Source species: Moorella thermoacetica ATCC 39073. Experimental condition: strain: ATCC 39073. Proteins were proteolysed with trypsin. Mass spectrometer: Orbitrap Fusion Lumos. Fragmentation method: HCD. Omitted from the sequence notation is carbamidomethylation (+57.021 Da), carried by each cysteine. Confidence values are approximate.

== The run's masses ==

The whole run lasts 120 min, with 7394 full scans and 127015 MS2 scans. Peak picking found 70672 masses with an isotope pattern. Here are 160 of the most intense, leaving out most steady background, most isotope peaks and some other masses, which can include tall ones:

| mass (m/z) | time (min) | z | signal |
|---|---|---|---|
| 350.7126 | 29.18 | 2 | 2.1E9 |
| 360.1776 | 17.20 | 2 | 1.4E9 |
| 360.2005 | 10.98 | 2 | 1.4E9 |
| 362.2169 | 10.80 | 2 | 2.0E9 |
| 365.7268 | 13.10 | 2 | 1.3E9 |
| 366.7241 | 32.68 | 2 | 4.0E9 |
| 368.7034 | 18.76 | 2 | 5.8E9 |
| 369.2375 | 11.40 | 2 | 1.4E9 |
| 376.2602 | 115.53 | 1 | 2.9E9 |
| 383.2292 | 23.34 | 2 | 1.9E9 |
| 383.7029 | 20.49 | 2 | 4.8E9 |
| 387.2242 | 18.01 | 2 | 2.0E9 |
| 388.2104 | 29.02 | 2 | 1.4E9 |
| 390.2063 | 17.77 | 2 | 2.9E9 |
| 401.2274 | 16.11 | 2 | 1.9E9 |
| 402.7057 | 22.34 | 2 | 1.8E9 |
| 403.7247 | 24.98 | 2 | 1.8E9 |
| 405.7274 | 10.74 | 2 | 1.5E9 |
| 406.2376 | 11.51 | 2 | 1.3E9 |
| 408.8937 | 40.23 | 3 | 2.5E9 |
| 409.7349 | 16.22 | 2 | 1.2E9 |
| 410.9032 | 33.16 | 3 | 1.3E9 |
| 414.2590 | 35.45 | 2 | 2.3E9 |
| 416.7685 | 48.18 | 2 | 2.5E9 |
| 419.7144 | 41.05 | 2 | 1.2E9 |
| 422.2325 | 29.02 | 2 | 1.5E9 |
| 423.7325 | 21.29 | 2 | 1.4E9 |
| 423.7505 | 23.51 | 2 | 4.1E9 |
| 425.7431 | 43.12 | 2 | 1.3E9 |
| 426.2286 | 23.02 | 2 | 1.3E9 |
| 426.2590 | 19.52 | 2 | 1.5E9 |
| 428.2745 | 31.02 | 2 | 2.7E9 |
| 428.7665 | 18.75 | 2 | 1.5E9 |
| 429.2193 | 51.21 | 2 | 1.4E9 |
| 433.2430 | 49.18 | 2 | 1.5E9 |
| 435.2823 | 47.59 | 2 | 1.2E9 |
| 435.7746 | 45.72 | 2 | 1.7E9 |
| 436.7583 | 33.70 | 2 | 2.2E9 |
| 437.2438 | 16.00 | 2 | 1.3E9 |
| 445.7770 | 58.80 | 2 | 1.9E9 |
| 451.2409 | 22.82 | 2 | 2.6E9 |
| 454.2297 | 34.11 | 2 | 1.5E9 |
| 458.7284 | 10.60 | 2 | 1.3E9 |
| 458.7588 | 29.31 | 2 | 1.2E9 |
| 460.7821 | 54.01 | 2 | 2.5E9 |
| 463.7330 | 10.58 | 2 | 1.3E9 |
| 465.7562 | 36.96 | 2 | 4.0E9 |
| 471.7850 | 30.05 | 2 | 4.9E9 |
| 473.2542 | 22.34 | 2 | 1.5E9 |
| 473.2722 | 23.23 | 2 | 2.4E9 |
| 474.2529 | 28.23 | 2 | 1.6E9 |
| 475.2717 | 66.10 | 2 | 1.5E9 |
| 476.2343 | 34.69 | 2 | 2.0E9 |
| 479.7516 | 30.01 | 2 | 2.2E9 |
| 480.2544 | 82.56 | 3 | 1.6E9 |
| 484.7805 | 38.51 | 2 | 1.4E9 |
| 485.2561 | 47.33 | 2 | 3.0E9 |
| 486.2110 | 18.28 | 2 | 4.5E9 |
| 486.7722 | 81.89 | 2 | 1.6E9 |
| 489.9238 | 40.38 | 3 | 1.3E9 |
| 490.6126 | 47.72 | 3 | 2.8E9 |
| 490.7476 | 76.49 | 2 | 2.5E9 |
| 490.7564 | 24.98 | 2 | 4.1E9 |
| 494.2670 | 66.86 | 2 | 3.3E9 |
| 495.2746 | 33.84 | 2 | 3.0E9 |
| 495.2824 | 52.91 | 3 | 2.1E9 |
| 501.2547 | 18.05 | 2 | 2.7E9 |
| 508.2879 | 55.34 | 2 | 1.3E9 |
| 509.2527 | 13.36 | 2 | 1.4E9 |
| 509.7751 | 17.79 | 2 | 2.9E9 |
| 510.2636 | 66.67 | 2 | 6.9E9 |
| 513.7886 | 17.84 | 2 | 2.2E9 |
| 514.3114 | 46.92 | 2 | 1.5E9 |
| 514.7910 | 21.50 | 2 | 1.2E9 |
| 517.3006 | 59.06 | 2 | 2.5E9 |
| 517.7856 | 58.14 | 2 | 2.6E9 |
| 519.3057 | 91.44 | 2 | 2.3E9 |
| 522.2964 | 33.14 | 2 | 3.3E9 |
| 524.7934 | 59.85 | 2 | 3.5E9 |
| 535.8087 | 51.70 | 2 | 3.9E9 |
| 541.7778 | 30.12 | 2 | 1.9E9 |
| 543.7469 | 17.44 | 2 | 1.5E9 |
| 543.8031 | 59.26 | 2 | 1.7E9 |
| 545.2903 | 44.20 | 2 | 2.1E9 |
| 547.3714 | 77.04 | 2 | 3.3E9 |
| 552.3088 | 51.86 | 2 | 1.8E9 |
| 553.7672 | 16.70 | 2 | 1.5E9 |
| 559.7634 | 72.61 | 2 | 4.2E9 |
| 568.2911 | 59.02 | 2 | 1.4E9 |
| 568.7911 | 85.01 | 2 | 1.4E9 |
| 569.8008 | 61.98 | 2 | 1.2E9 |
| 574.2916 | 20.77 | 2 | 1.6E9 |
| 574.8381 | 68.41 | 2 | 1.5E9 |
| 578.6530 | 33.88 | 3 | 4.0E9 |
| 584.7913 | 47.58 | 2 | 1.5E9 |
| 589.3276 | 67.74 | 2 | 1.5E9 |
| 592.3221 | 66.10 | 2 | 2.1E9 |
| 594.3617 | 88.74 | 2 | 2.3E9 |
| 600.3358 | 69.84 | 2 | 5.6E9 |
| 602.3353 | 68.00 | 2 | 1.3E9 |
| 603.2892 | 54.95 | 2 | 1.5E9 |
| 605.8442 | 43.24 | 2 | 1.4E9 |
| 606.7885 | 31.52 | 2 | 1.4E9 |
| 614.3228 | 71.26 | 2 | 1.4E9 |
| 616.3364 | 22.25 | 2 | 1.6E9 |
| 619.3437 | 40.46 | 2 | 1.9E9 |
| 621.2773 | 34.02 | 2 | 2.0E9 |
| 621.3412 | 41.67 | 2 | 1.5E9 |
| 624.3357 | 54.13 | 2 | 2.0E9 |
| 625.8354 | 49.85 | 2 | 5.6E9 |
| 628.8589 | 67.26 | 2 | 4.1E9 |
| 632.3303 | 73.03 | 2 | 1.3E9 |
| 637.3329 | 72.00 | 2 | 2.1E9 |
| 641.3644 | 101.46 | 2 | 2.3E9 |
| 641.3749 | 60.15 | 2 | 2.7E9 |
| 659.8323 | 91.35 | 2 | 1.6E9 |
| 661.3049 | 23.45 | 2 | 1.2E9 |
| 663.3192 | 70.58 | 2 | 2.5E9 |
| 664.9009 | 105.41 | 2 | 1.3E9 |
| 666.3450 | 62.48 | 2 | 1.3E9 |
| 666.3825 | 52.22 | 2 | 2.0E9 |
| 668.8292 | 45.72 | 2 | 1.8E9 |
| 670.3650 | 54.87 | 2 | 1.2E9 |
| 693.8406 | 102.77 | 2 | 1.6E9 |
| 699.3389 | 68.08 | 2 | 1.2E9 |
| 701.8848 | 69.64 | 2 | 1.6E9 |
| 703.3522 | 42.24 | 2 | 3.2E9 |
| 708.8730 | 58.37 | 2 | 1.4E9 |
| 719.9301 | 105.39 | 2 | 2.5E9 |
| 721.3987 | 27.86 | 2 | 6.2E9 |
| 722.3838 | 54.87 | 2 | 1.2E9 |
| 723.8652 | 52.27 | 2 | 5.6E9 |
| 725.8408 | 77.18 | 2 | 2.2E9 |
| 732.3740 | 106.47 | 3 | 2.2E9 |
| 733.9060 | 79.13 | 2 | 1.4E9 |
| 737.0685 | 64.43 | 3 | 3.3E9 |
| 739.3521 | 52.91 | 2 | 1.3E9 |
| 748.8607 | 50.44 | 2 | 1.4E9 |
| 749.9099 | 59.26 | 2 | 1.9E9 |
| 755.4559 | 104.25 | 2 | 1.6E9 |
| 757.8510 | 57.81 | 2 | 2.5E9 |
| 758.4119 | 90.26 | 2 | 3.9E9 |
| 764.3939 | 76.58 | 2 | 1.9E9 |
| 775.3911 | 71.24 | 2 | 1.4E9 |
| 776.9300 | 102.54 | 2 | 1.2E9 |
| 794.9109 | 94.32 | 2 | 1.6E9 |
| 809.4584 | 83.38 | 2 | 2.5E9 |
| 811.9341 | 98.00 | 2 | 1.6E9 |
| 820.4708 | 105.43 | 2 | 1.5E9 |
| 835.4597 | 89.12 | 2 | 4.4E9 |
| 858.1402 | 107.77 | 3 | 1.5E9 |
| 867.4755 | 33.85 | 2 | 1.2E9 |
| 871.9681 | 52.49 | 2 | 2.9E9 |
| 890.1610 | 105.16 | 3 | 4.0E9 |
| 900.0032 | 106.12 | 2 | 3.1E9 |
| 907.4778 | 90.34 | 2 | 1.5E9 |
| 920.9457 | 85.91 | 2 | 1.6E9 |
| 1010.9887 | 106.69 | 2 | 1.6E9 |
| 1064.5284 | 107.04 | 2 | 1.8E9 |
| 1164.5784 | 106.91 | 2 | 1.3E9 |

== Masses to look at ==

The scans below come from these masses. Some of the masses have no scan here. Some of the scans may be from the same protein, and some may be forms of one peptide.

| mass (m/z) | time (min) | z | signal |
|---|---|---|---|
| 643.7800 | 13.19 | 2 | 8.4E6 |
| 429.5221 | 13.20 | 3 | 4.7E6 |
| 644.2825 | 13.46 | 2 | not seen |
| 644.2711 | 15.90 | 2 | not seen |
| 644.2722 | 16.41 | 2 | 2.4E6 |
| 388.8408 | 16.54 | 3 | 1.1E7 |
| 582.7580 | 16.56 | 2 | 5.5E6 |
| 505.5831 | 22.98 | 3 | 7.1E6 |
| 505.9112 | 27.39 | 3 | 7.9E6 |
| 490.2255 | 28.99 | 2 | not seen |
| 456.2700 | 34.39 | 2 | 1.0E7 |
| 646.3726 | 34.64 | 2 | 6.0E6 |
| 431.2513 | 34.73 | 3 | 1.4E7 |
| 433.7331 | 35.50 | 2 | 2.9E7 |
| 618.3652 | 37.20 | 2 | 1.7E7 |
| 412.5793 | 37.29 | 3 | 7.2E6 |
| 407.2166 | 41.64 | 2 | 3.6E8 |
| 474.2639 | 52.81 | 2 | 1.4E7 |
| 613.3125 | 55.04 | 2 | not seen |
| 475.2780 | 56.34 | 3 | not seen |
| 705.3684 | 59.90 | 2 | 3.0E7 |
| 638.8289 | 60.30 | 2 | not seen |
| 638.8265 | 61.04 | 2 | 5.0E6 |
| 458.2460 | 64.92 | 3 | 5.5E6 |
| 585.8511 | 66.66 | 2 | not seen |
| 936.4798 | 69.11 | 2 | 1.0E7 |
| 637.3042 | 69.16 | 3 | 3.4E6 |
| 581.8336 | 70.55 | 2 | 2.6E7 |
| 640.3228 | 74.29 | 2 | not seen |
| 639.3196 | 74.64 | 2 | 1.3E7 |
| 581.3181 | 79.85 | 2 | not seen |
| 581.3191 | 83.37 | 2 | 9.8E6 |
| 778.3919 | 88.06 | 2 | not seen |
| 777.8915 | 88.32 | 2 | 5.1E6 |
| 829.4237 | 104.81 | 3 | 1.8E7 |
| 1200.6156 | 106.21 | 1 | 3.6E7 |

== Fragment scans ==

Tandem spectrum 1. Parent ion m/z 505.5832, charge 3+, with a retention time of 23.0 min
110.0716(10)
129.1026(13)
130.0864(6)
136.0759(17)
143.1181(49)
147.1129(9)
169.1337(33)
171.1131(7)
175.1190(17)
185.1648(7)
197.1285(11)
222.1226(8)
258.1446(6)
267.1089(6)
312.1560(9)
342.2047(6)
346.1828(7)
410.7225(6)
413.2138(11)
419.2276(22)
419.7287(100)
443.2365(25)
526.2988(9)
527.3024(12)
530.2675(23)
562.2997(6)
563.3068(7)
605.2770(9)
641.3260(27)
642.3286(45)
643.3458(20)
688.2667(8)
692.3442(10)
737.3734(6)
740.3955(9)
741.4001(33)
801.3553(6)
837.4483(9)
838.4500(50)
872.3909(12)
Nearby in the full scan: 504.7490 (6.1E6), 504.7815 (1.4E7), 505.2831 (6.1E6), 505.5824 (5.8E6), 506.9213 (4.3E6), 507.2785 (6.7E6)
Assignment: YQGHSDIALSPNGR (0.99)
Marked peaks: {"imm. H": 110.0716, "imm. Y": 136.0759, "y1": 175.1190, "y4^2": 222.1226, "y3": 346.1828, "y4": 443.2365, "y5": 530.2675, "y6": 643.3458, "b6": 688.2667, "b7": 801.3553, "b8": 872.3909}

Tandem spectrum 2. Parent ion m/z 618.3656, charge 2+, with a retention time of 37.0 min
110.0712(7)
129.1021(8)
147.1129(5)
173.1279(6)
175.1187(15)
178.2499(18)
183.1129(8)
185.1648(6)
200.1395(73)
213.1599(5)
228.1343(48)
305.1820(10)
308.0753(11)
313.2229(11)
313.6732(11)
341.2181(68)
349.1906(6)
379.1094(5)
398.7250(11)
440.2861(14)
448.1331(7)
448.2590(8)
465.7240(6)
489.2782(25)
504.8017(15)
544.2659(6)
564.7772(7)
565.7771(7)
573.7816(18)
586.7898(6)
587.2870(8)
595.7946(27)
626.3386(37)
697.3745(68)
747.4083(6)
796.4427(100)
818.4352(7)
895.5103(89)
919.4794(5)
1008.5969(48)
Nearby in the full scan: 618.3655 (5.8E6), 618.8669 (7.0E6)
Assignment: NLLVVAHGGSLR (0.99)
Marked peaks: {"imm. H": 110.0712, "y1": 175.1187, "internal-LV-28": 185.1648, "a2": 200.1395, "internal-LV": 213.1599, "b2": 228.1343, "a3": 313.2229, "y6^2": 313.6732, "b3": 341.2181, "y7^2": 349.1906, "y8^2": 398.7250, "b4": 440.2861, "y9^2": 448.2590, "y5": 489.2782, "y10^2": 504.8017, "y6": 626.3386, "y7": 697.3745, "y8": 796.4427, "y9": 895.5103, "y10": 1008.5969}

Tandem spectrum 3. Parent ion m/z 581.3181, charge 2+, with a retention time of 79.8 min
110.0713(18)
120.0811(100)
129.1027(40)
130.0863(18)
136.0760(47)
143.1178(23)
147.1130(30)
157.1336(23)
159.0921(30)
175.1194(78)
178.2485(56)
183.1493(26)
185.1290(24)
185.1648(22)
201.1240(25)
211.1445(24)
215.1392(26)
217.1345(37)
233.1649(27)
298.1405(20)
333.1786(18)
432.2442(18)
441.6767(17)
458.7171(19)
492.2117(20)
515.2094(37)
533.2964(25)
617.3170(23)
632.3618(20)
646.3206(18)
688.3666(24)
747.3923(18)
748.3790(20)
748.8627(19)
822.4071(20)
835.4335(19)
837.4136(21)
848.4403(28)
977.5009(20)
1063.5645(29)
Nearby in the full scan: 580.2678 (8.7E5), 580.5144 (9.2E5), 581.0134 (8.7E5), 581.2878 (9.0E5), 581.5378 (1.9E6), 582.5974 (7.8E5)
Assignment: ALAAFN(+0.98)GILDR (0.90)
Marked peaks: {"imm. F": 120.0811, "a2": 157.1336, "y1": 175.1194, "b2": 185.1290, "b7": 646.3206, "y6": 688.3666, "y7": 835.4335, "y9": 977.5009}

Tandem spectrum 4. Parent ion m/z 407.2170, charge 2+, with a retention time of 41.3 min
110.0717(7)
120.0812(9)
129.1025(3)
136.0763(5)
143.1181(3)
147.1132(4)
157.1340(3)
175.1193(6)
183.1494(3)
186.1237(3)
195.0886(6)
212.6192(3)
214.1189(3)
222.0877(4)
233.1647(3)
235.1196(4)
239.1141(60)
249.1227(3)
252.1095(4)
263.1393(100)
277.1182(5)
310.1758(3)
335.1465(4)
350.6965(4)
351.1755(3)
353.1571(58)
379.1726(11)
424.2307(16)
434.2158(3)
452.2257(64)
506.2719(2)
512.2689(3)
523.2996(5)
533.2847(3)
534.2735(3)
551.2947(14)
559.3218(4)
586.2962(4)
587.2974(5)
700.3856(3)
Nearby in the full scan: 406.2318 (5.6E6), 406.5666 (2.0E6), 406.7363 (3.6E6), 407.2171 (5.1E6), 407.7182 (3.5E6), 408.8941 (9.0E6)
Assignment: not identified

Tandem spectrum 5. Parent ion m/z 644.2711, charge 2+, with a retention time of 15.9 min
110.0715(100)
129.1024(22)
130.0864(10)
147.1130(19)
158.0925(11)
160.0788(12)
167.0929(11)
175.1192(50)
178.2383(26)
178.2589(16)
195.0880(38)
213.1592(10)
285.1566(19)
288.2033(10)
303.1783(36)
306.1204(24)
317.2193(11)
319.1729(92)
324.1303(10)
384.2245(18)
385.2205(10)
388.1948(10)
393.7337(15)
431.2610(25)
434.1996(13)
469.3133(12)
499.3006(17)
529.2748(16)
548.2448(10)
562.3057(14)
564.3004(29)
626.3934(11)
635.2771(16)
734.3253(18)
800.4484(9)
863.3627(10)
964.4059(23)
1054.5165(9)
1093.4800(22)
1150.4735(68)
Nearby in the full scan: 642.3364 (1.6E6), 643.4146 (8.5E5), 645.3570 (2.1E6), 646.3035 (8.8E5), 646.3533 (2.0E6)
Assignment: HGETEWNN(+0.98)SGR (0.98)
Marked peaks: {"imm. H": 110.0715, "y1-17": 158.0925, "a2": 167.0929, "y1": 175.1192, "b2": 195.0880, "b3-18": 306.1204, "y3": 319.1729, "b3": 324.1303, "y4": 434.1996, "y5": 548.2448, "y6": 734.3253, "y7": 863.3627, "y8": 964.4059, "y10": 1150.4735}

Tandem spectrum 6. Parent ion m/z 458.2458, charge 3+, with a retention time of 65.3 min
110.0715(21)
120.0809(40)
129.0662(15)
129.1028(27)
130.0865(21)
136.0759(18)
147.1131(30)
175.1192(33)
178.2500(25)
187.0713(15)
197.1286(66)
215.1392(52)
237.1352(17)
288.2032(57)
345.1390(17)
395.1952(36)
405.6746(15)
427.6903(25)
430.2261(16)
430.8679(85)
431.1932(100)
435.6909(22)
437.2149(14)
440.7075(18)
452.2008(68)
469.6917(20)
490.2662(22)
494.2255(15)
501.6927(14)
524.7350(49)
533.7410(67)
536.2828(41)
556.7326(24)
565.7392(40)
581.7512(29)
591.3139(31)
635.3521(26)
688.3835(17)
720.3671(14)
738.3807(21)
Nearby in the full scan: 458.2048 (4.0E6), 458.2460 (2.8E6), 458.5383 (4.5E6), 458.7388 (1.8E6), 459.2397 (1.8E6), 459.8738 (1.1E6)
Assignment: VHLDAVFTSDLR (0.99)
Marked peaks: {"imm. H": 110.0715, "imm. F": 120.0809, "y1": 175.1192, "b2": 237.1352, "y2": 288.2032, "internal-HLDA": 437.2149, "y4": 490.2662, "b5": 536.2828, "y5": 591.3139, "b6": 635.3521, "y6-18": 720.3671, "y6": 738.3807}

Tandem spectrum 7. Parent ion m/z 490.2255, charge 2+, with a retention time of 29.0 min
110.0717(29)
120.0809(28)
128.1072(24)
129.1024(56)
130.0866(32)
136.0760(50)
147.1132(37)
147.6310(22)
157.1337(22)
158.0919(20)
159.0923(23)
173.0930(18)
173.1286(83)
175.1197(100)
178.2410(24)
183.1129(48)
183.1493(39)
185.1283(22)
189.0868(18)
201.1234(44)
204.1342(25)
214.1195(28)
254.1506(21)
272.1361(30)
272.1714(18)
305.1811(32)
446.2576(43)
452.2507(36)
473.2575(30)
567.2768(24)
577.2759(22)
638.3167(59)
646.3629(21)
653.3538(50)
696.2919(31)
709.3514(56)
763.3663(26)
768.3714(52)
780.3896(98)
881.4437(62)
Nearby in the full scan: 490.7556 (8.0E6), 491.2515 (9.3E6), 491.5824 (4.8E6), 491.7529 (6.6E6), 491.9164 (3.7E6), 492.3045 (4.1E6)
Assignment: DTWEEATK (0.65); alternatively something else (0.35)
Marked peaks: {"y1-18": 129.1024, "y1-17": 130.0866, "y1": 147.1132, "imm. W": 159.0923, "a2": 189.0868, "y5": 577.2759, "y6": 763.3663}
Further peaks fit a co-eluting peptide: VTAAADFTGK (2+), giving b2 201.1234, y2 204.1342, y3 305.1811, y4 452.2507, y5 567.2768, y6 638.3167, y7 709.3514, y8 780.3896

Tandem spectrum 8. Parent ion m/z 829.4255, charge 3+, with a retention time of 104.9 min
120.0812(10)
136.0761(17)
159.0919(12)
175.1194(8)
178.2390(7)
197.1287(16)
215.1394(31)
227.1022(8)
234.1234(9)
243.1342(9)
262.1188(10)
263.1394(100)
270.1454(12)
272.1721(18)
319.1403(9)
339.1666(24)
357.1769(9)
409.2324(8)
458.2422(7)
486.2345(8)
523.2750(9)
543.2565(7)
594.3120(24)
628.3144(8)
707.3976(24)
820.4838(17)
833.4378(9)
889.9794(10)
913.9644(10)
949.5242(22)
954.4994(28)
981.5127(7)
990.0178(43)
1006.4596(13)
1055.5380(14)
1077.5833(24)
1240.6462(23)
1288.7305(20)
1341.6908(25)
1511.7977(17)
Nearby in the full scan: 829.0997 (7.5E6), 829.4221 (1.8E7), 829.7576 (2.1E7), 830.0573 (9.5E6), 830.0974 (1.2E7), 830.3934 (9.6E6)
Assignment: EINFGVWEGLTYQEIIANHPR (0.90)
Marked peaks: {"imm. F": 120.0812, "imm. Y": 136.0761, "imm. W": 159.0919, "y1": 175.1194, "a2": 215.1394, "internal-NF-28": 234.1234, "b2": 243.1342, "internal-NF": 262.1188, "y2": 272.1721, "internal-NFG": 319.1403, "b3-18": 339.1666, "b3": 357.1769, "y3": 409.2324, "b4-18": 486.2345, "y4": 523.2750, "b5-18": 543.2565, "y5": 594.3120, "y6": 707.3976, "y7": 820.4838, "y15^2": 913.9644, "y8": 949.5242, "y16-18^2": 954.4994, "y9": 1077.5833, "y10": 1240.6462, "y11": 1341.6908, "y13": 1511.7977}

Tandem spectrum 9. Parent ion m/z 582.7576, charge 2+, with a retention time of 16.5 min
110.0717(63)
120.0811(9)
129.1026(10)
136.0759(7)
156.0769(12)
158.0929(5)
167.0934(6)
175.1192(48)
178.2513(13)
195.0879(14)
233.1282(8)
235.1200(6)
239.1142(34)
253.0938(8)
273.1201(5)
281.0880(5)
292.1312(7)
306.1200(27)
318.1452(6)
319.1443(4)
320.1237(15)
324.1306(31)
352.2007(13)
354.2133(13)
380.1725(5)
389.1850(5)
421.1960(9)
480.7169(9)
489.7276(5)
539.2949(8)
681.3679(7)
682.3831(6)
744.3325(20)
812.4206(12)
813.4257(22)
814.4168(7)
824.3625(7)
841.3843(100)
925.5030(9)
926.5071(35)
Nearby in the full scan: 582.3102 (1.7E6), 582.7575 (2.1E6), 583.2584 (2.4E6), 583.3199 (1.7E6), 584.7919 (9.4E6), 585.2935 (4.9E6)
Assignment: ADHPYGAYDR (0.90)
Marked peaks: {"imm. H": 110.0717, "imm. Y": 136.0759, "y1-17": 158.0929, "y1": 175.1192, "internal-HP": 235.1200, "internal-DH": 253.0938, "y2-17": 273.1201, "internal-YGA": 292.1312, "b3-18": 306.1200, "internal-PYG": 318.1452, "b3": 324.1306, "internal-PYGA": 389.1850, "y7^2": 421.1960, "y8-18^2": 480.7169, "y8^2": 489.7276, "y6": 744.3325, "y7-17": 824.3625, "y7": 841.3843}

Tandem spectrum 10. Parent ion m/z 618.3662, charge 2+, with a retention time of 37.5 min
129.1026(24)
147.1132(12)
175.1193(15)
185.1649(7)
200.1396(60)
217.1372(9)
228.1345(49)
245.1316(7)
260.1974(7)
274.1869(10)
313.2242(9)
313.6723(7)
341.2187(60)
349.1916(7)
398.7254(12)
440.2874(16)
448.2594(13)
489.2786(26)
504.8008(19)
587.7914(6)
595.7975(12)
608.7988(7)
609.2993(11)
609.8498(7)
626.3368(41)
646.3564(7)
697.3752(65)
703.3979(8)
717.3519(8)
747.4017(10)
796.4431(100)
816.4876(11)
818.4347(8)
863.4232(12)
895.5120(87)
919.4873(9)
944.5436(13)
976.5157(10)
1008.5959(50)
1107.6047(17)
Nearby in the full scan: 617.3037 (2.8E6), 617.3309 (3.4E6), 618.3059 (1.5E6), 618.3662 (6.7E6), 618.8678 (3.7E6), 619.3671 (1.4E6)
Same precursor as scan 2 and at about the same time. Shared peaks include scan 2's y7, y7^2, y8, y8^2, y9, y9^2, y10 and y10^2.
Assignment: NLLVVAHGGSLR (0.99)
Marked peaks: {"y1": 175.1193, "a2": 200.1396, "b2": 228.1345, "a3": 313.2242, "y6^2": 313.6723, "b3": 341.2187, "y7^2": 349.1916, "y8^2": 398.7254, "b4": 440.2874, "y9^2": 448.2594, "y5": 489.2786, "y10^2": 504.8008, "precursor-17^2": 609.8498, "y6": 626.3368, "y7": 697.3752, "y8": 796.4431, "y9": 895.5120, "y10": 1008.5959}
Further peaks fit a co-eluting peptide: KYQINSELLK (2+), giving y1 147.1132, y2 260.1974, y6 703.3979, y7 816.4876, b7 863.4232, y8 944.5436, b8 976.5157, y9 1107.6047

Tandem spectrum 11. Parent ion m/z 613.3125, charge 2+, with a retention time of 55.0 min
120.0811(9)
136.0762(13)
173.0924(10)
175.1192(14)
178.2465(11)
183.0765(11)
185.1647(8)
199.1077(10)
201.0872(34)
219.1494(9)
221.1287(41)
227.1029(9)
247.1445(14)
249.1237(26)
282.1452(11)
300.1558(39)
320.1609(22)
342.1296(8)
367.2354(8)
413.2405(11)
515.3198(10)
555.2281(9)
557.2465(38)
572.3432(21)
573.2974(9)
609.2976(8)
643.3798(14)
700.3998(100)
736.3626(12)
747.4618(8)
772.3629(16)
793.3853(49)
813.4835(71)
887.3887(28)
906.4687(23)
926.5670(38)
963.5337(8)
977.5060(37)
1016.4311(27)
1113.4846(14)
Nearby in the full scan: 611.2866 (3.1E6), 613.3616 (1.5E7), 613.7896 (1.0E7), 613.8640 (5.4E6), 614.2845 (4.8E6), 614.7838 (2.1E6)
Assignment: TFALGYTEAPR (0.99)
Marked peaks: {"imm. F": 120.0811, "imm. Y": 136.0762, "y1": 175.1192, "a2": 221.1287, "b2": 249.1237, "b3": 320.1609, "y5": 573.2974, "y6": 736.3626, "y7": 793.3853, "y8": 906.4687, "y9": 977.5060}

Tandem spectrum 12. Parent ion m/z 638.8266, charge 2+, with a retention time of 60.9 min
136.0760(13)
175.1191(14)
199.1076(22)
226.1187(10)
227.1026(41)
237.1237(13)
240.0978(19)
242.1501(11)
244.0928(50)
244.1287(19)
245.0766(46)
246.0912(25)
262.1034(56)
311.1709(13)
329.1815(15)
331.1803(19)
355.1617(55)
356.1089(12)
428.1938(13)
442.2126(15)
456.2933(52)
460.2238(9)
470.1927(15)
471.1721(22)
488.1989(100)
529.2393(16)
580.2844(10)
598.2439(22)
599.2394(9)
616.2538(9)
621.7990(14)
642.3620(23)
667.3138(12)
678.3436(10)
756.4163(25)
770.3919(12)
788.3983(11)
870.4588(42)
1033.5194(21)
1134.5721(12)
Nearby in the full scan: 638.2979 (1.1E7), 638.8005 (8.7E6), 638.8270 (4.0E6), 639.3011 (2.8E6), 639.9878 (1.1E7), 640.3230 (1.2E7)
Assignment: AATYNNWPALR (0.99)
Marked peaks: {"imm. Y": 136.0760, "y1": 175.1191, "b3-18": 226.1187, "b3": 244.1287, "y4": 456.2933, "y6": 756.4163, "y7": 870.4588, "y8": 1033.5194, "y9": 1134.5721}

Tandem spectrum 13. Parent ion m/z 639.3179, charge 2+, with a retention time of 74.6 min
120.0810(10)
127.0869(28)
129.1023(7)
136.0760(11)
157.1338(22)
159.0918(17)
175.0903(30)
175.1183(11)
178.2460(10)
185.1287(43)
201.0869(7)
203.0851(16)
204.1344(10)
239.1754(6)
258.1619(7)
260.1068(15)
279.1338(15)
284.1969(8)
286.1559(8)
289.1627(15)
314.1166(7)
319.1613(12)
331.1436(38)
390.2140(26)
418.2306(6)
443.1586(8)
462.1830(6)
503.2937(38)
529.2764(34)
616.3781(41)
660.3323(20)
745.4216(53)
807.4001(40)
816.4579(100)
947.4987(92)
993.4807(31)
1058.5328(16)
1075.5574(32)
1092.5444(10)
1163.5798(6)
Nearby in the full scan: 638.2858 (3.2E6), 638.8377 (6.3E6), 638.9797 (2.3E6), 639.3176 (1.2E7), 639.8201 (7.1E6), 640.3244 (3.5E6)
Assignment: AMQMAEILTGGR (0.90)
Marked peaks: {"a2": 175.0903, "y1": 175.1183, "internal-AE": 201.0869, "b2": 203.0851, "internal-MQ": 260.1068, "y3": 289.1627, "b3-17": 314.1166, "b3": 331.1436, "y4": 390.2140, "b4": 462.1830, "y5": 503.2937, "y10-18^2": 529.2764, "y6": 616.3781, "y7": 745.4216, "y8": 816.4579, "y9": 947.4987, "y10-17": 1058.5328, "y10": 1075.5574}
Further peaks fit a co-eluting peptide: IAVWFNQVDGK (2+), giving b2 185.1287, y2 204.1344, b3 284.1969, y3 319.1613, y4 418.2306, y6 660.3323, y7 807.4001, y8 993.4807, y9 1092.5444, y10 1163.5798

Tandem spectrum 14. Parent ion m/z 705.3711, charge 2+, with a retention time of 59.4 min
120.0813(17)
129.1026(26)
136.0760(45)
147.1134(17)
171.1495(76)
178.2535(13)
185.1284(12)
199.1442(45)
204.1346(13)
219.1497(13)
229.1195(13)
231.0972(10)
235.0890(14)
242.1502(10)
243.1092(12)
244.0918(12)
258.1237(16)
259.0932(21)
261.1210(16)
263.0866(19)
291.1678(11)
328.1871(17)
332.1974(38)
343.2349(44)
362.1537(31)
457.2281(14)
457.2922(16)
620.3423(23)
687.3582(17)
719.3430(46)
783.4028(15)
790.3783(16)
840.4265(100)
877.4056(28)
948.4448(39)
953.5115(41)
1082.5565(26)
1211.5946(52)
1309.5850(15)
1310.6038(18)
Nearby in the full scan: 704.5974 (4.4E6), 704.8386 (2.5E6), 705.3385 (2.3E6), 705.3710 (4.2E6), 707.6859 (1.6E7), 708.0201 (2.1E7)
Assignment: VVEEIGYYNPVK (0.99)
Marked peaks: {"y1-18": 129.1026, "imm. Y": 136.0760, "y1": 147.1134, "a2": 171.1495, "b2": 199.1442, "internal-VE": 229.1195, "internal-EE-28": 231.0972, "internal-EE": 259.0932, "b3": 328.1871, "y3": 343.2349, "b4": 457.2281, "y5": 620.3423, "y6": 783.4028, "y7": 840.4265, "y8": 953.5115, "y9": 1082.5565, "y10": 1211.5946}

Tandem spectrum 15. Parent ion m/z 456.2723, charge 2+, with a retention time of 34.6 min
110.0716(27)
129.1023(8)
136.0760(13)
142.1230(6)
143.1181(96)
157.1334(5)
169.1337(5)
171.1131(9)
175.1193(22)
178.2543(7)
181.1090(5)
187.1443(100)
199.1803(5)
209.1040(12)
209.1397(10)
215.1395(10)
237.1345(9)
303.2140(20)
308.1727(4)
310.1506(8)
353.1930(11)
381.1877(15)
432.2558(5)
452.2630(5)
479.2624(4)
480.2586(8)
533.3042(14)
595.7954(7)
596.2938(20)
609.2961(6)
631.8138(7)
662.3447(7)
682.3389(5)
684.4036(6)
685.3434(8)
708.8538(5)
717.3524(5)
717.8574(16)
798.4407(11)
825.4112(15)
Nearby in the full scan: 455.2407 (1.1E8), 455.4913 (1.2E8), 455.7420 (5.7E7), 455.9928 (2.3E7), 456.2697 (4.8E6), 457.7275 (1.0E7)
Assignment: INEVPALR (0.50); alternatively something else (0.50)
Marked peaks: {"y1": 175.1193, "y6": 684.4036, "y7": 798.4407}

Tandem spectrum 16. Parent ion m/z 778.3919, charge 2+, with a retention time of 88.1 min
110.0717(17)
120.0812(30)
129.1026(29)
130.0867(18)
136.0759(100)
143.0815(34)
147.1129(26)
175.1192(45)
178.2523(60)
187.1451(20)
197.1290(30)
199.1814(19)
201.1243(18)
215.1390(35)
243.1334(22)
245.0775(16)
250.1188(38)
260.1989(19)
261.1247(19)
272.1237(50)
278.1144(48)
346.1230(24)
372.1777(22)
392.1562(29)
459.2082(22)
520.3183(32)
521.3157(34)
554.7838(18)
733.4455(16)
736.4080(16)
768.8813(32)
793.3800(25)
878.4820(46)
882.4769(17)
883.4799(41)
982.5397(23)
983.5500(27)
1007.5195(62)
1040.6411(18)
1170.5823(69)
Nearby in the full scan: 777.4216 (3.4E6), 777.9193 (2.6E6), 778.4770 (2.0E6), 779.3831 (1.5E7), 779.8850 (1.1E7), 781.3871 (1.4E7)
Assignment: AAELYESFNIIER selected as M+1 (0.99)
Marked peaks: {"imm. F": 120.0812, "imm. Y": 136.0759, "b2": 143.0815, "y1": 175.1192, "b3": 272.1237, "precursor-18^2": 768.8813, "y7": 878.4820, "y8": 1007.5195, "y9": 1170.5823}

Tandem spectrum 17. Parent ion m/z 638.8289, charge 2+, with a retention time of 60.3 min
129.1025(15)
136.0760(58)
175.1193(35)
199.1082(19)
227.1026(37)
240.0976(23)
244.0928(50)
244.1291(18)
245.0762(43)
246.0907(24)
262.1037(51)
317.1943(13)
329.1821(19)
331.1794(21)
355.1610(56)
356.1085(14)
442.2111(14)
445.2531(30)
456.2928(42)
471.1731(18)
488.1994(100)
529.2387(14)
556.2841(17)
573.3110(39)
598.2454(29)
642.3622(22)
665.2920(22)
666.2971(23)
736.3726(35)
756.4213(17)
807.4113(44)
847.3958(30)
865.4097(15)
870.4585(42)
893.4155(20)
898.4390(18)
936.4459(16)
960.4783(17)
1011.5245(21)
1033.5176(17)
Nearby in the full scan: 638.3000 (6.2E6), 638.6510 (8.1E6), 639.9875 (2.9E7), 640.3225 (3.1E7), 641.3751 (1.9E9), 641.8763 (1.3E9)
The same precursor as scan 12. Recurring here: that scan's b3, y1, y4, y6, y7 and y8.
Assignment: AATYNNWPALR (0.99)
Marked peaks: {"imm. Y": 136.0760, "y1": 175.1193, "b3": 244.1291, "y4": 456.2928, "y5": 642.3622, "y6": 756.4213, "y7": 870.4585, "y8": 1033.5176}
Further peaks fit a co-eluting peptide: EEIEHLNLEAYQQAAR (3+), giving y3 317.1943, y4 445.2531, y5 573.3110, y6 736.3726, y7 807.4113, b7 865.4097

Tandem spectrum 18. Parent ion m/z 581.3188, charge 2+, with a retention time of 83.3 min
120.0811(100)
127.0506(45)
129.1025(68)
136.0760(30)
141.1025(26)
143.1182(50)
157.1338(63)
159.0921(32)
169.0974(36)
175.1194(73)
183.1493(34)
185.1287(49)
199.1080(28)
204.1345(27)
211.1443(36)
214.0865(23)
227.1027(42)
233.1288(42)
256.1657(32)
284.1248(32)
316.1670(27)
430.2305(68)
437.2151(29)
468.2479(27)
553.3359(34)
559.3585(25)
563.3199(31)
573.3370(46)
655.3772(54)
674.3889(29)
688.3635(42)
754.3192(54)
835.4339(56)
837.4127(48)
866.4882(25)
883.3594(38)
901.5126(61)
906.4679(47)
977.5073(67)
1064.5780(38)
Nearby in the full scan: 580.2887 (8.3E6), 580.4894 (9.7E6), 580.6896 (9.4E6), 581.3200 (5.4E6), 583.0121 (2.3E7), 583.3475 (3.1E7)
Same precursor as scan 3, but 3 min later. Recurring here: scan 3's b2, y1, y6, y7 and y9.
Assignment: ALAAFN(+0.98)GILDR (0.99)
Marked peaks: {"imm. F": 120.0811, "a2": 157.1338, "y1": 175.1194, "b2": 185.1287, "b3": 256.1657, "y5": 573.3370, "y6": 688.3635, "y7": 835.4339, "y8": 906.4679, "y9": 977.5073}

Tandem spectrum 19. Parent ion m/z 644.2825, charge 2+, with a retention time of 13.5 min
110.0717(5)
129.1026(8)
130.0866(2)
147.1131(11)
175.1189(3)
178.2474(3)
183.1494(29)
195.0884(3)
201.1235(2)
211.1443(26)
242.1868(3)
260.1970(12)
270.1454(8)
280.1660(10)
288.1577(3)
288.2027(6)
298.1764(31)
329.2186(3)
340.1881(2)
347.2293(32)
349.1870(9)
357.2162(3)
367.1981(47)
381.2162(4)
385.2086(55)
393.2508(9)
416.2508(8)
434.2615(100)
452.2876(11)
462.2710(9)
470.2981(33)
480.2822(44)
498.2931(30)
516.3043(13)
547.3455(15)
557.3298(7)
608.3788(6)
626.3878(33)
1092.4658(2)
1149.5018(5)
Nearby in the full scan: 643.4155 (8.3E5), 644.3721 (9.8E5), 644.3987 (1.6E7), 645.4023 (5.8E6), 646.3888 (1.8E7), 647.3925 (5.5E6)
Assignment: HGETEWNNSGR selected as M+1 (0.40); alternatively something else (0.60)
Marked peaks: {"imm. H": 110.0717, "y1": 175.1189, "b2": 195.0884, "y9": 1092.4658, "y10": 1149.5018}

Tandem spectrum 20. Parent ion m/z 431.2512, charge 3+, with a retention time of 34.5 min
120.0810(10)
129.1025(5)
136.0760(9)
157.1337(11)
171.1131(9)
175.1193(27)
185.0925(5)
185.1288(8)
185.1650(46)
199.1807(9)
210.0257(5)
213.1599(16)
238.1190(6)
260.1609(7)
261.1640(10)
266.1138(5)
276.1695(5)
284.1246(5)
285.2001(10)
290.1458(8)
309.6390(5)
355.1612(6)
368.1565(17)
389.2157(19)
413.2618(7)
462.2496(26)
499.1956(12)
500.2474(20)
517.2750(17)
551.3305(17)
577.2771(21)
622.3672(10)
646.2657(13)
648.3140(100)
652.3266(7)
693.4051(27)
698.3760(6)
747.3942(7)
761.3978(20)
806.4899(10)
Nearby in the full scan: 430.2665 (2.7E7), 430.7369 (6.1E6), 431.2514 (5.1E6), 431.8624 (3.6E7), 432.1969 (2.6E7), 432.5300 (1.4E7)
Assignment: ETAAIIAAPHGLK (0.90)
Marked peaks: {"y1-18": 129.1025, "y5^2": 276.1695, "b3-18": 284.1246, "b4-18": 355.1612, "y5": 551.3305, "y6": 622.3672, "y7": 693.4051, "y8": 806.4899}
Further peaks fit a co-eluting peptide: TEHMFMQVDR (3+), giving y1 175.1193, y2 290.1458, b3 368.1565, y3 389.2157, b4 499.1956, y4 517.2750, b5 646.2657, y5 648.3140

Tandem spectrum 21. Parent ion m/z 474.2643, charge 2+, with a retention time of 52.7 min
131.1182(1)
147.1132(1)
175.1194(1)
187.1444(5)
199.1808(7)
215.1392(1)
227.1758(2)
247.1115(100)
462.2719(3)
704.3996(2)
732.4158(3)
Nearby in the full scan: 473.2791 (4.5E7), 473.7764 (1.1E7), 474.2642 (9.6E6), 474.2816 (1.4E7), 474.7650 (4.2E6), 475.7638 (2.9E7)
Assignment: VSWEVISK (0.60); alternatively something else (0.40)
Marked peaks: {"y1": 147.1132, "y4-17^2": 215.1392}

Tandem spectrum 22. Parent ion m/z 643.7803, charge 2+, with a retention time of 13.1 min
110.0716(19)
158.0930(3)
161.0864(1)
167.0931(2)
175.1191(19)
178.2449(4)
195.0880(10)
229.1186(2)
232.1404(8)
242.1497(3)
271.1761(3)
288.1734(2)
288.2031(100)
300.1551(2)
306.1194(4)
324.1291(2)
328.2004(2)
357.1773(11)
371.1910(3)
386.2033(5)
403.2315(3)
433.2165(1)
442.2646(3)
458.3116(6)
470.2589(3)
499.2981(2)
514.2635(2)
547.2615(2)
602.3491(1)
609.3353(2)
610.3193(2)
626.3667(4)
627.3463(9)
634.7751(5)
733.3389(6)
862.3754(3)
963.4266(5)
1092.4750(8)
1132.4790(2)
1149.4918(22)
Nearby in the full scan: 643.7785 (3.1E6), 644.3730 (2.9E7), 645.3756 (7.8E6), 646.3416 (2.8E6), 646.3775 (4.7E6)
Against scan 5, this peptide measures about 0.98 Da lighter. Shared peaks include scan 5's b2, b3 and y1. Shifted by that mass: scan 5's y4 to 433.2165, y5 to 547.2615, y6 to 733.3389, y7 to 862.3754, y8 to 963.4266.
Assignment: HGETEWNNSGR (0.99)
Marked peaks: {"imm. H": 110.0716, "y1-17": 158.0930, "a2": 167.0931, "y1": 175.1191, "b2": 195.0880, "y2": 232.1404, "b3-18": 306.1194, "b3": 324.1291, "y4": 433.2165, "y5": 547.2615, "precursor-18^2": 634.7751, "y6": 733.3389, "y7": 862.3754, "y8": 963.4266, "y9": 1092.4750, "y10": 1149.4918}

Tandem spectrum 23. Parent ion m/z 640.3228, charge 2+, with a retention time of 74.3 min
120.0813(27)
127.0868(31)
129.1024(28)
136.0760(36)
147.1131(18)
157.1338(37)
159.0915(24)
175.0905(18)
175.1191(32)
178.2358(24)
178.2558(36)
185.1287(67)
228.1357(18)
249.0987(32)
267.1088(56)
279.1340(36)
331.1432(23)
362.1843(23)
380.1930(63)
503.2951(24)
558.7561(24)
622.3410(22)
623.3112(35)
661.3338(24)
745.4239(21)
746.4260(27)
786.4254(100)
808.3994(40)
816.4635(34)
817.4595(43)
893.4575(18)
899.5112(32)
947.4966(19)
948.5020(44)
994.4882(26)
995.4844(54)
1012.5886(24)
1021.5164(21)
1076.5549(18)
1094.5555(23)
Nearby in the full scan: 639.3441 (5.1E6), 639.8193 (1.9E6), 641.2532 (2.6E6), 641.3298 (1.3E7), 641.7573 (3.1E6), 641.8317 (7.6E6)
Assignment: AMQMAEILTGGR selected as M+2 (0.80); alternatively something else (0.20)
Marked peaks: {"a2": 175.0905, "y1": 175.1191, "b3": 331.1432, "y5": 503.2951, "y7": 745.4239, "y7 M+1": 746.4260, "y8": 816.4635, "y8 M+1": 817.4595, "y9": 947.4966, "y9 M+1": 948.5020}

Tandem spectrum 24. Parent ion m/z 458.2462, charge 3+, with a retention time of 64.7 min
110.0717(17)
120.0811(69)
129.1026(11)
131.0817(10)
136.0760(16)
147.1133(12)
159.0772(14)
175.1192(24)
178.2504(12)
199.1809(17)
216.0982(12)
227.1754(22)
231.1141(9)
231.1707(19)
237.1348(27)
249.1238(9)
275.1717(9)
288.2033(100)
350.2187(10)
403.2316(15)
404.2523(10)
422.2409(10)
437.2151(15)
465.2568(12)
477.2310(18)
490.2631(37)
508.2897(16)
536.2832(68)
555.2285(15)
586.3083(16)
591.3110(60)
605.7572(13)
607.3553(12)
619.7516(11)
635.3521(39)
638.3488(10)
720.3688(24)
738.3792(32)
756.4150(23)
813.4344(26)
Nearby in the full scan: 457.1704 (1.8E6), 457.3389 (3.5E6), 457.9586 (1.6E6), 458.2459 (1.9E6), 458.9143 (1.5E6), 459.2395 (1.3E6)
The same precursor as scan 6. Shared peaks include that scan's b2, b5, b6, y1, y2, y4, y5 and y6.
Assignment: VHLDAVFTSDLR (0.99)
Marked peaks: {"imm. H": 110.0717, "imm. F": 120.0811, "y1": 175.1192, "internal-FT-18": 231.1141, "b2": 237.1348, "internal-FT": 249.1238, "y2": 288.2033, "b3": 350.2187, "y3": 403.2316, "internal-HLDA": 437.2151, "y4": 490.2631, "a5": 508.2897, "b5": 536.2832, "y5": 591.3110, "a6": 607.3553, "b6": 635.3521, "y6-18": 720.3688, "y6": 738.3792}

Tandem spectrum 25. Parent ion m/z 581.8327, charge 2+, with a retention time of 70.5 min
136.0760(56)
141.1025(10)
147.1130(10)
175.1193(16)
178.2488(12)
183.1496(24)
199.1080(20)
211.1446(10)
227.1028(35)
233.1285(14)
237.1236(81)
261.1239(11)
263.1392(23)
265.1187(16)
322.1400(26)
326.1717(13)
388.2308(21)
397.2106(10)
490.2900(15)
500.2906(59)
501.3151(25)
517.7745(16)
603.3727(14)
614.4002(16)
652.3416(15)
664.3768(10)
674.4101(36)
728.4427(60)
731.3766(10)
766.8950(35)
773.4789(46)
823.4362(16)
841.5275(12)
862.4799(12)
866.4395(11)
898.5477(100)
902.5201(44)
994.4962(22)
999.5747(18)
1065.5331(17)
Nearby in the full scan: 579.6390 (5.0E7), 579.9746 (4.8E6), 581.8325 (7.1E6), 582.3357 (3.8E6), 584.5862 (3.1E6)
Assignment: TYGINLIGGVR (0.99)
Marked peaks: {"imm. Y": 136.0760, "y1": 175.1193, "a2": 237.1236, "b2": 265.1187, "b3": 322.1400, "y4": 388.2308, "y5": 501.3151, "y6": 614.4002, "y7": 728.4427, "y8": 841.5275, "y9": 898.5477}

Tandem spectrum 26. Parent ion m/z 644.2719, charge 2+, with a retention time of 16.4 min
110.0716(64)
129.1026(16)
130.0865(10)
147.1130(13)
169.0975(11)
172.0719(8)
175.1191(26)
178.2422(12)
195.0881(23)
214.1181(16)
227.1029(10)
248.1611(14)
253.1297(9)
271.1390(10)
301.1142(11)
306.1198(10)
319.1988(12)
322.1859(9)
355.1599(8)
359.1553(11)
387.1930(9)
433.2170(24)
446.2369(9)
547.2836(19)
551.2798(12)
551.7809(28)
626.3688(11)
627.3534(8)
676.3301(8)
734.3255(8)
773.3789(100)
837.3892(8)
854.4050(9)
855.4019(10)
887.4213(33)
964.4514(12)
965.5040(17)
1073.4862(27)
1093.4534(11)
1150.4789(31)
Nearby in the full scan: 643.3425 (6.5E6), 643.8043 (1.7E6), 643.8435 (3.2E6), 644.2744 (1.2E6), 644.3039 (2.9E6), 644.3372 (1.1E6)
Same precursor as scan 5. A modification may sit on another residue here, which would move the fragments between the two sites. The peaks in common include that scan's b2, y1, y6 and y10.
Assignment: HGETEWN(+0.98)NSGR (0.95)
Marked peaks: {"imm. H": 110.0716, "y1": 175.1191, "b2": 195.0881, "b3-18": 306.1198, "y6-17^2": 359.1553, "y4": 433.2170, "y6": 734.3255, "y9": 1093.4534, "y10": 1150.4789}

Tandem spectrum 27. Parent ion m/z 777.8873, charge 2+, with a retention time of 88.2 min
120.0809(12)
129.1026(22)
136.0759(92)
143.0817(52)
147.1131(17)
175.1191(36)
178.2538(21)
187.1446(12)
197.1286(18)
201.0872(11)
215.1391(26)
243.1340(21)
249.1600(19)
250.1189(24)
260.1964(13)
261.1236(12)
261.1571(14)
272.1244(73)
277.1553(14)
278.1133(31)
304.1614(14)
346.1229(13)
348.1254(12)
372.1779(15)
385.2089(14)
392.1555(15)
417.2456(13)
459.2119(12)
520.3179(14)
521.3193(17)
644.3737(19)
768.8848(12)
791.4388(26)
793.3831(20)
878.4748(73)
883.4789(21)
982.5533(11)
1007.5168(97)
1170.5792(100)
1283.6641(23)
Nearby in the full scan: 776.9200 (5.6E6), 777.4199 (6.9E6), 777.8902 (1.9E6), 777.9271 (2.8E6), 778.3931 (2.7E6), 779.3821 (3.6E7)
Assignment: AAELYESFNIIER (0.90)
Marked peaks: {"imm. F": 120.0809, "imm. Y": 136.0759, "b2": 143.0817, "y1": 175.1191, "internal-AE": 201.0872, "internal-EL-28": 215.1391, "internal-EL": 243.1340, "internal-LY-28": 249.1600, "b3": 272.1244, "internal-LY": 277.1553, "y2": 304.1614, "b4": 385.2089, "y3": 417.2456, "y5": 644.3737, "precursor-18^2": 768.8848, "y6": 791.4388, "y7": 878.4748, "y8": 1007.5168, "y9": 1170.5792, "y10": 1283.6641}

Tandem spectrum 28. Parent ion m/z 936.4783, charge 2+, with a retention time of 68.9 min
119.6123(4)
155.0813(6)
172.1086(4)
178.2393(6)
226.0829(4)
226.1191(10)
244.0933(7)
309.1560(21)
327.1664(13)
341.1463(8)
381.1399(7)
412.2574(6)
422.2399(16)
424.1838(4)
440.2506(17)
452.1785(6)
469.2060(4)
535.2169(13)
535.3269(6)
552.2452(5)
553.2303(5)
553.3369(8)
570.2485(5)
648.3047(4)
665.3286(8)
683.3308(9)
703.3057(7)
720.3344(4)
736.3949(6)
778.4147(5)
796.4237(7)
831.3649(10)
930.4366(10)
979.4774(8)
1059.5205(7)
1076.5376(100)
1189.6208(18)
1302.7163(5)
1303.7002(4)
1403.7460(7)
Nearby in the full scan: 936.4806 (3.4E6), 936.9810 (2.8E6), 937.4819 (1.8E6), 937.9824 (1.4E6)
Assignment: QDPGATIIPGGESFQQVK (0.90)
Marked peaks: {"internal-PG": 155.0813, "b2-18": 226.0829, "internal-PGA": 226.1191, "b2": 244.0933, "internal-PGAT": 327.1664, "b3": 341.1463, "b4-17": 381.1399, "internal-PGATI": 440.2506, "b5-17": 452.1785, "b5": 469.2060, "b6-18": 552.2452, "b6-17": 553.2303, "internal-PGATII": 553.3369, "b6": 570.2485, "b7-18": 665.3286, "b7": 683.3308, "y6": 736.3949, "b8-18": 778.4147, "b8": 796.4237, "y9": 979.4774, "y10-17": 1059.5205, "y10": 1076.5376, "y11": 1189.6208, "y12": 1302.7163, "y13": 1403.7460}

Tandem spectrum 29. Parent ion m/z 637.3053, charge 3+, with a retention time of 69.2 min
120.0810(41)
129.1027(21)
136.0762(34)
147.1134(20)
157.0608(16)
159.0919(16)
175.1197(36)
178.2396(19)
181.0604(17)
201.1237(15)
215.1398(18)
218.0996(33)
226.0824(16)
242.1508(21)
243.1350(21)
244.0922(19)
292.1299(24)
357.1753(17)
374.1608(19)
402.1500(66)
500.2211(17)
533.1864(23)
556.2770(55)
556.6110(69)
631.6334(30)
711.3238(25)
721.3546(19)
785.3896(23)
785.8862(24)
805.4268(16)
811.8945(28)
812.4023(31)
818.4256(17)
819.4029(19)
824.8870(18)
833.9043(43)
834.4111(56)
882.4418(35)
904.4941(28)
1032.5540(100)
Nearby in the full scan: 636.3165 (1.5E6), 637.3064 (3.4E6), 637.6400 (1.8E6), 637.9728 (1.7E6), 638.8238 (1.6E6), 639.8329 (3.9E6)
Assignment: unknown

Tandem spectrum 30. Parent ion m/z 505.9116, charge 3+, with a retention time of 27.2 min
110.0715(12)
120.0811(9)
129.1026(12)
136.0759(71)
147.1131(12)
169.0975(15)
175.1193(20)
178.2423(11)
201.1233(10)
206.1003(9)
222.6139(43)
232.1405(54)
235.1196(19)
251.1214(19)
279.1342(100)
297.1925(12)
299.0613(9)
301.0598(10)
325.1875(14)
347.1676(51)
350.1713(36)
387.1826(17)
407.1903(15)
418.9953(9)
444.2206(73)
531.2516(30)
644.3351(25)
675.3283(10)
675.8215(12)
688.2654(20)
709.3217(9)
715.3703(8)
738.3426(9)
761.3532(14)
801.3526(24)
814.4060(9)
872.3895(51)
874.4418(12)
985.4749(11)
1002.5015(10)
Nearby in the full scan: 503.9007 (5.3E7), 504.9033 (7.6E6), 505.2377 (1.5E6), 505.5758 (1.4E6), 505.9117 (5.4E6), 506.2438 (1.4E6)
Relative to scan 1, the neutral mass is about 0.99 Da heavier. The peaks in common include scan 1's b6, b7, b8 and y1. Shifted by that mass, divided by the ion's charge: scan 1's y3 to 347.1676, y4 to 444.2206, y4^2 to 222.6139, y5 to 531.2516, y6 to 644.3351.
Assignment: YQGHSDIALSPN(+0.98)GR (0.99)
Marked peaks: {"imm. H": 110.0715, "imm. Y": 136.0759, "y1": 175.1193, "internal-LS": 201.1233, "y4^2": 222.6139, "y2": 232.1405, "y3": 347.1676, "y4": 444.2206, "y5": 531.2516, "y6": 644.3351, "b6": 688.2654, "y7": 715.3703, "b7": 801.3526, "b8": 872.3895, "b9": 985.4749}

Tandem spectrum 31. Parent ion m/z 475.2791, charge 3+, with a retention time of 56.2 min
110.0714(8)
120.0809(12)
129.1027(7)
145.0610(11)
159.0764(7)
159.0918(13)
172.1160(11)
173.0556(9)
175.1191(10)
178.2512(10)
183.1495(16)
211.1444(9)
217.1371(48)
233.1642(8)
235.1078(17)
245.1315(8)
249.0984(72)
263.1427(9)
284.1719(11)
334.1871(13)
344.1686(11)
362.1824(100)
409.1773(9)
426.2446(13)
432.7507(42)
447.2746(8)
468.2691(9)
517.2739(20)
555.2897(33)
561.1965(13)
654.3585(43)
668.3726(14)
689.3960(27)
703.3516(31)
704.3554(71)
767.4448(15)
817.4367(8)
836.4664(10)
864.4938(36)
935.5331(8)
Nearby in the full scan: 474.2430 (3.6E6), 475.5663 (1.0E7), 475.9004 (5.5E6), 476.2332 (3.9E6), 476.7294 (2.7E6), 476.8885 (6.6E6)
Assignment: unidentified

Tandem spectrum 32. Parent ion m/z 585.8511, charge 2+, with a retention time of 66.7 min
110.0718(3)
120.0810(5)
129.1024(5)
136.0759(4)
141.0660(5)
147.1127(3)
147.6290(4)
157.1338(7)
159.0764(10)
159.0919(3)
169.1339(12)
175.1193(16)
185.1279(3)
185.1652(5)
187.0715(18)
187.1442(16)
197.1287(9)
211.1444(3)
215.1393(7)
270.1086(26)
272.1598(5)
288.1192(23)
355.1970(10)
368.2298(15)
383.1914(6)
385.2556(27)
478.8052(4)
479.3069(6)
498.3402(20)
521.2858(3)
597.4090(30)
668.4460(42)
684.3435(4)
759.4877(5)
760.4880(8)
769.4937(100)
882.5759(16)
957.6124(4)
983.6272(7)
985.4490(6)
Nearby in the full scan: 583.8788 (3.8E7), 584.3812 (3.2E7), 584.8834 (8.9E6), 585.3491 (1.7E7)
Assignment: no reliable match
Seems to contain ions of: GETITAVIPIR (2+), giving y1 175.1193, b2 187.0715, b3 288.1192, y3 385.2556, y4 498.3402, y5 597.4090, y6 668.4460, y7 769.4937, y8 882.5759, y9 983.6272

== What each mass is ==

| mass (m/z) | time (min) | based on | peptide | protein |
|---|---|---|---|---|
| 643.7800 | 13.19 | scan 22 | HGETEWNNSGR | Alpha-ribazole phosphatase (Q2RJH0) |
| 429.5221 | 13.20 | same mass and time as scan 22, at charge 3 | HGETEWNNSGR | Alpha-ribazole phosphatase (Q2RJH0) |
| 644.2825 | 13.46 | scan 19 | HGETEWNNSGR selected as M+1 (only a guess) | Alpha-ribazole phosphatase (Q2RJH0), if the peptide is right |
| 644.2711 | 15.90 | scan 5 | HGETEWNN(+0.98)SGR | Alpha-ribazole phosphatase (Q2RJH0) |
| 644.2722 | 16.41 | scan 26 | HGETEWN(+0.98)NSGR | Alpha-ribazole phosphatase (Q2RJH0) |
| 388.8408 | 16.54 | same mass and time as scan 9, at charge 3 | ADHPYGAYDR | NADH dehydrogenase (Ubiquinone), 30 kDa subunit (Q2RGG4) |
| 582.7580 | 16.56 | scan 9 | ADHPYGAYDR | NADH dehydrogenase (Ubiquinone), 30 kDa subunit (Q2RGG4) |
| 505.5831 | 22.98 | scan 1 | YQGHSDIALSPNGR | Alpha-ribazole phosphatase (Q2RJH0) |
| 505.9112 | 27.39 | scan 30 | YQGHSDIALSPN(+0.98)GR | Alpha-ribazole phosphatase (Q2RJH0) |
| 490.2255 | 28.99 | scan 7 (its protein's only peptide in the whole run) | DTWEEATK (uncertain) | Flagellar secretion chaperone FliS (Q2RKF5), if the peptide is right (rests on one peptide) |
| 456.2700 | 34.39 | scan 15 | INEVPALR (uncertain) | Alpha-ribazole phosphatase (Q2RJH0), if the peptide is right |
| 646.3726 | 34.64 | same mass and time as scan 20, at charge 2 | ETAAIIAAPHGLK | Alpha-ribazole phosphatase (Q2RJH0) |
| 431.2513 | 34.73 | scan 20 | ETAAIIAAPHGLK | Alpha-ribazole phosphatase (Q2RJH0) |
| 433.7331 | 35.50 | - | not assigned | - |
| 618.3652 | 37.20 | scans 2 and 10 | NLLVVAHGGSLR | Alpha-ribazole phosphatase (Q2RJH0) |
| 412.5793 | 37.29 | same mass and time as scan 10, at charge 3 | NLLVVAHGGSLR | Alpha-ribazole phosphatase (Q2RJH0) |
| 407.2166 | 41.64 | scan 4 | not assigned | - |
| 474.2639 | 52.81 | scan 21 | VSWEVISK (uncertain) | NADH dehydrogenase (Ubiquinone), 30 kDa subunit (Q2RGG4), if the peptide is right |
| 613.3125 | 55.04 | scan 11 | TFALGYTEAPR | NADH dehydrogenase (Ubiquinone), 30 kDa subunit (Q2RGG4) |
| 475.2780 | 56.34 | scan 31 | not assigned | - |
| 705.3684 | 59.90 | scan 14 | VVEEIGYYNPVK | rpsP |
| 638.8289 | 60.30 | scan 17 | AATYNNWPALR | NADH dehydrogenase (Ubiquinone), 30 kDa subunit (Q2RGG4) |
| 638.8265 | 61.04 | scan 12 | AATYNNWPALR | NADH dehydrogenase (Ubiquinone), 30 kDa subunit (Q2RGG4) |
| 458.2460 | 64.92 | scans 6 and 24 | VHLDAVFTSDLR | Alpha-ribazole phosphatase (Q2RJH0) |
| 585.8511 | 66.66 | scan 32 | not assigned | - |
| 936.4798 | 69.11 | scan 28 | QDPGATIIPGGESFQQVK | Alpha-ribazole phosphatase (Q2RJH0) |
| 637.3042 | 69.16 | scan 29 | not assigned | - |
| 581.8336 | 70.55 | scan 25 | TYGINLIGGVR | NADH dehydrogenase (Ubiquinone), 30 kDa subunit (Q2RGG4) |
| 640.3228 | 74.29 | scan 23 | AMQMAEILTGGR selected as M+2 (uncertain) | NADH dehydrogenase (Ubiquinone), 30 kDa subunit (Q2RGG4), if the peptide is right |
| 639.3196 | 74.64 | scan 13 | AMQMAEILTGGR | NADH dehydrogenase (Ubiquinone), 30 kDa subunit (Q2RGG4) |
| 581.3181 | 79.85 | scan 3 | ALAAFN(+0.98)GILDR | Alpha-ribazole phosphatase (Q2RJH0) |
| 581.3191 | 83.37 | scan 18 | ALAAFN(+0.98)GILDR | Alpha-ribazole phosphatase (Q2RJH0) |
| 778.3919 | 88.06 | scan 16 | AAELYESFNIIER selected as M+1 | NADH dehydrogenase (Ubiquinone), 30 kDa subunit (Q2RGG4) |
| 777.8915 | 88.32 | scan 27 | AAELYESFNIIER | NADH dehydrogenase (Ubiquinone), 30 kDa subunit (Q2RGG4) |
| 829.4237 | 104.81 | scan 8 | EINFGVWEGLTYQEIIANHPR | Alpha-ribazole phosphatase (Q2RJH0) |
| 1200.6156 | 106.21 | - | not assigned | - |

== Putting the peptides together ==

- Scans 1, 2, 3, 5, 6, 8, 10, 18, 20, 22, 24, 26, 28 and 30: 8 peptides of Alpha-ribazole phosphatase (Moth_1105, Q2RJH0). These scans cover residues 11-35, 48-59, 63-75, 84-104, 111-128, 131-141 and 146-157 of its 214 residues. Scans 15 and 19 may belong here too.
- Scans 9, 11, 12, 13, 16, 17, 25 and 27: 6 peptides of NADH dehydrogenase (Ubiquinone), 30 kDa subunit (Moth_2186, Q2RGG4). These scans cover residues 315-326, 328-338, 409-418, 439-451, 472-482 and 504-514 of its 574 residues. Scans 21 and 23 may belong here too.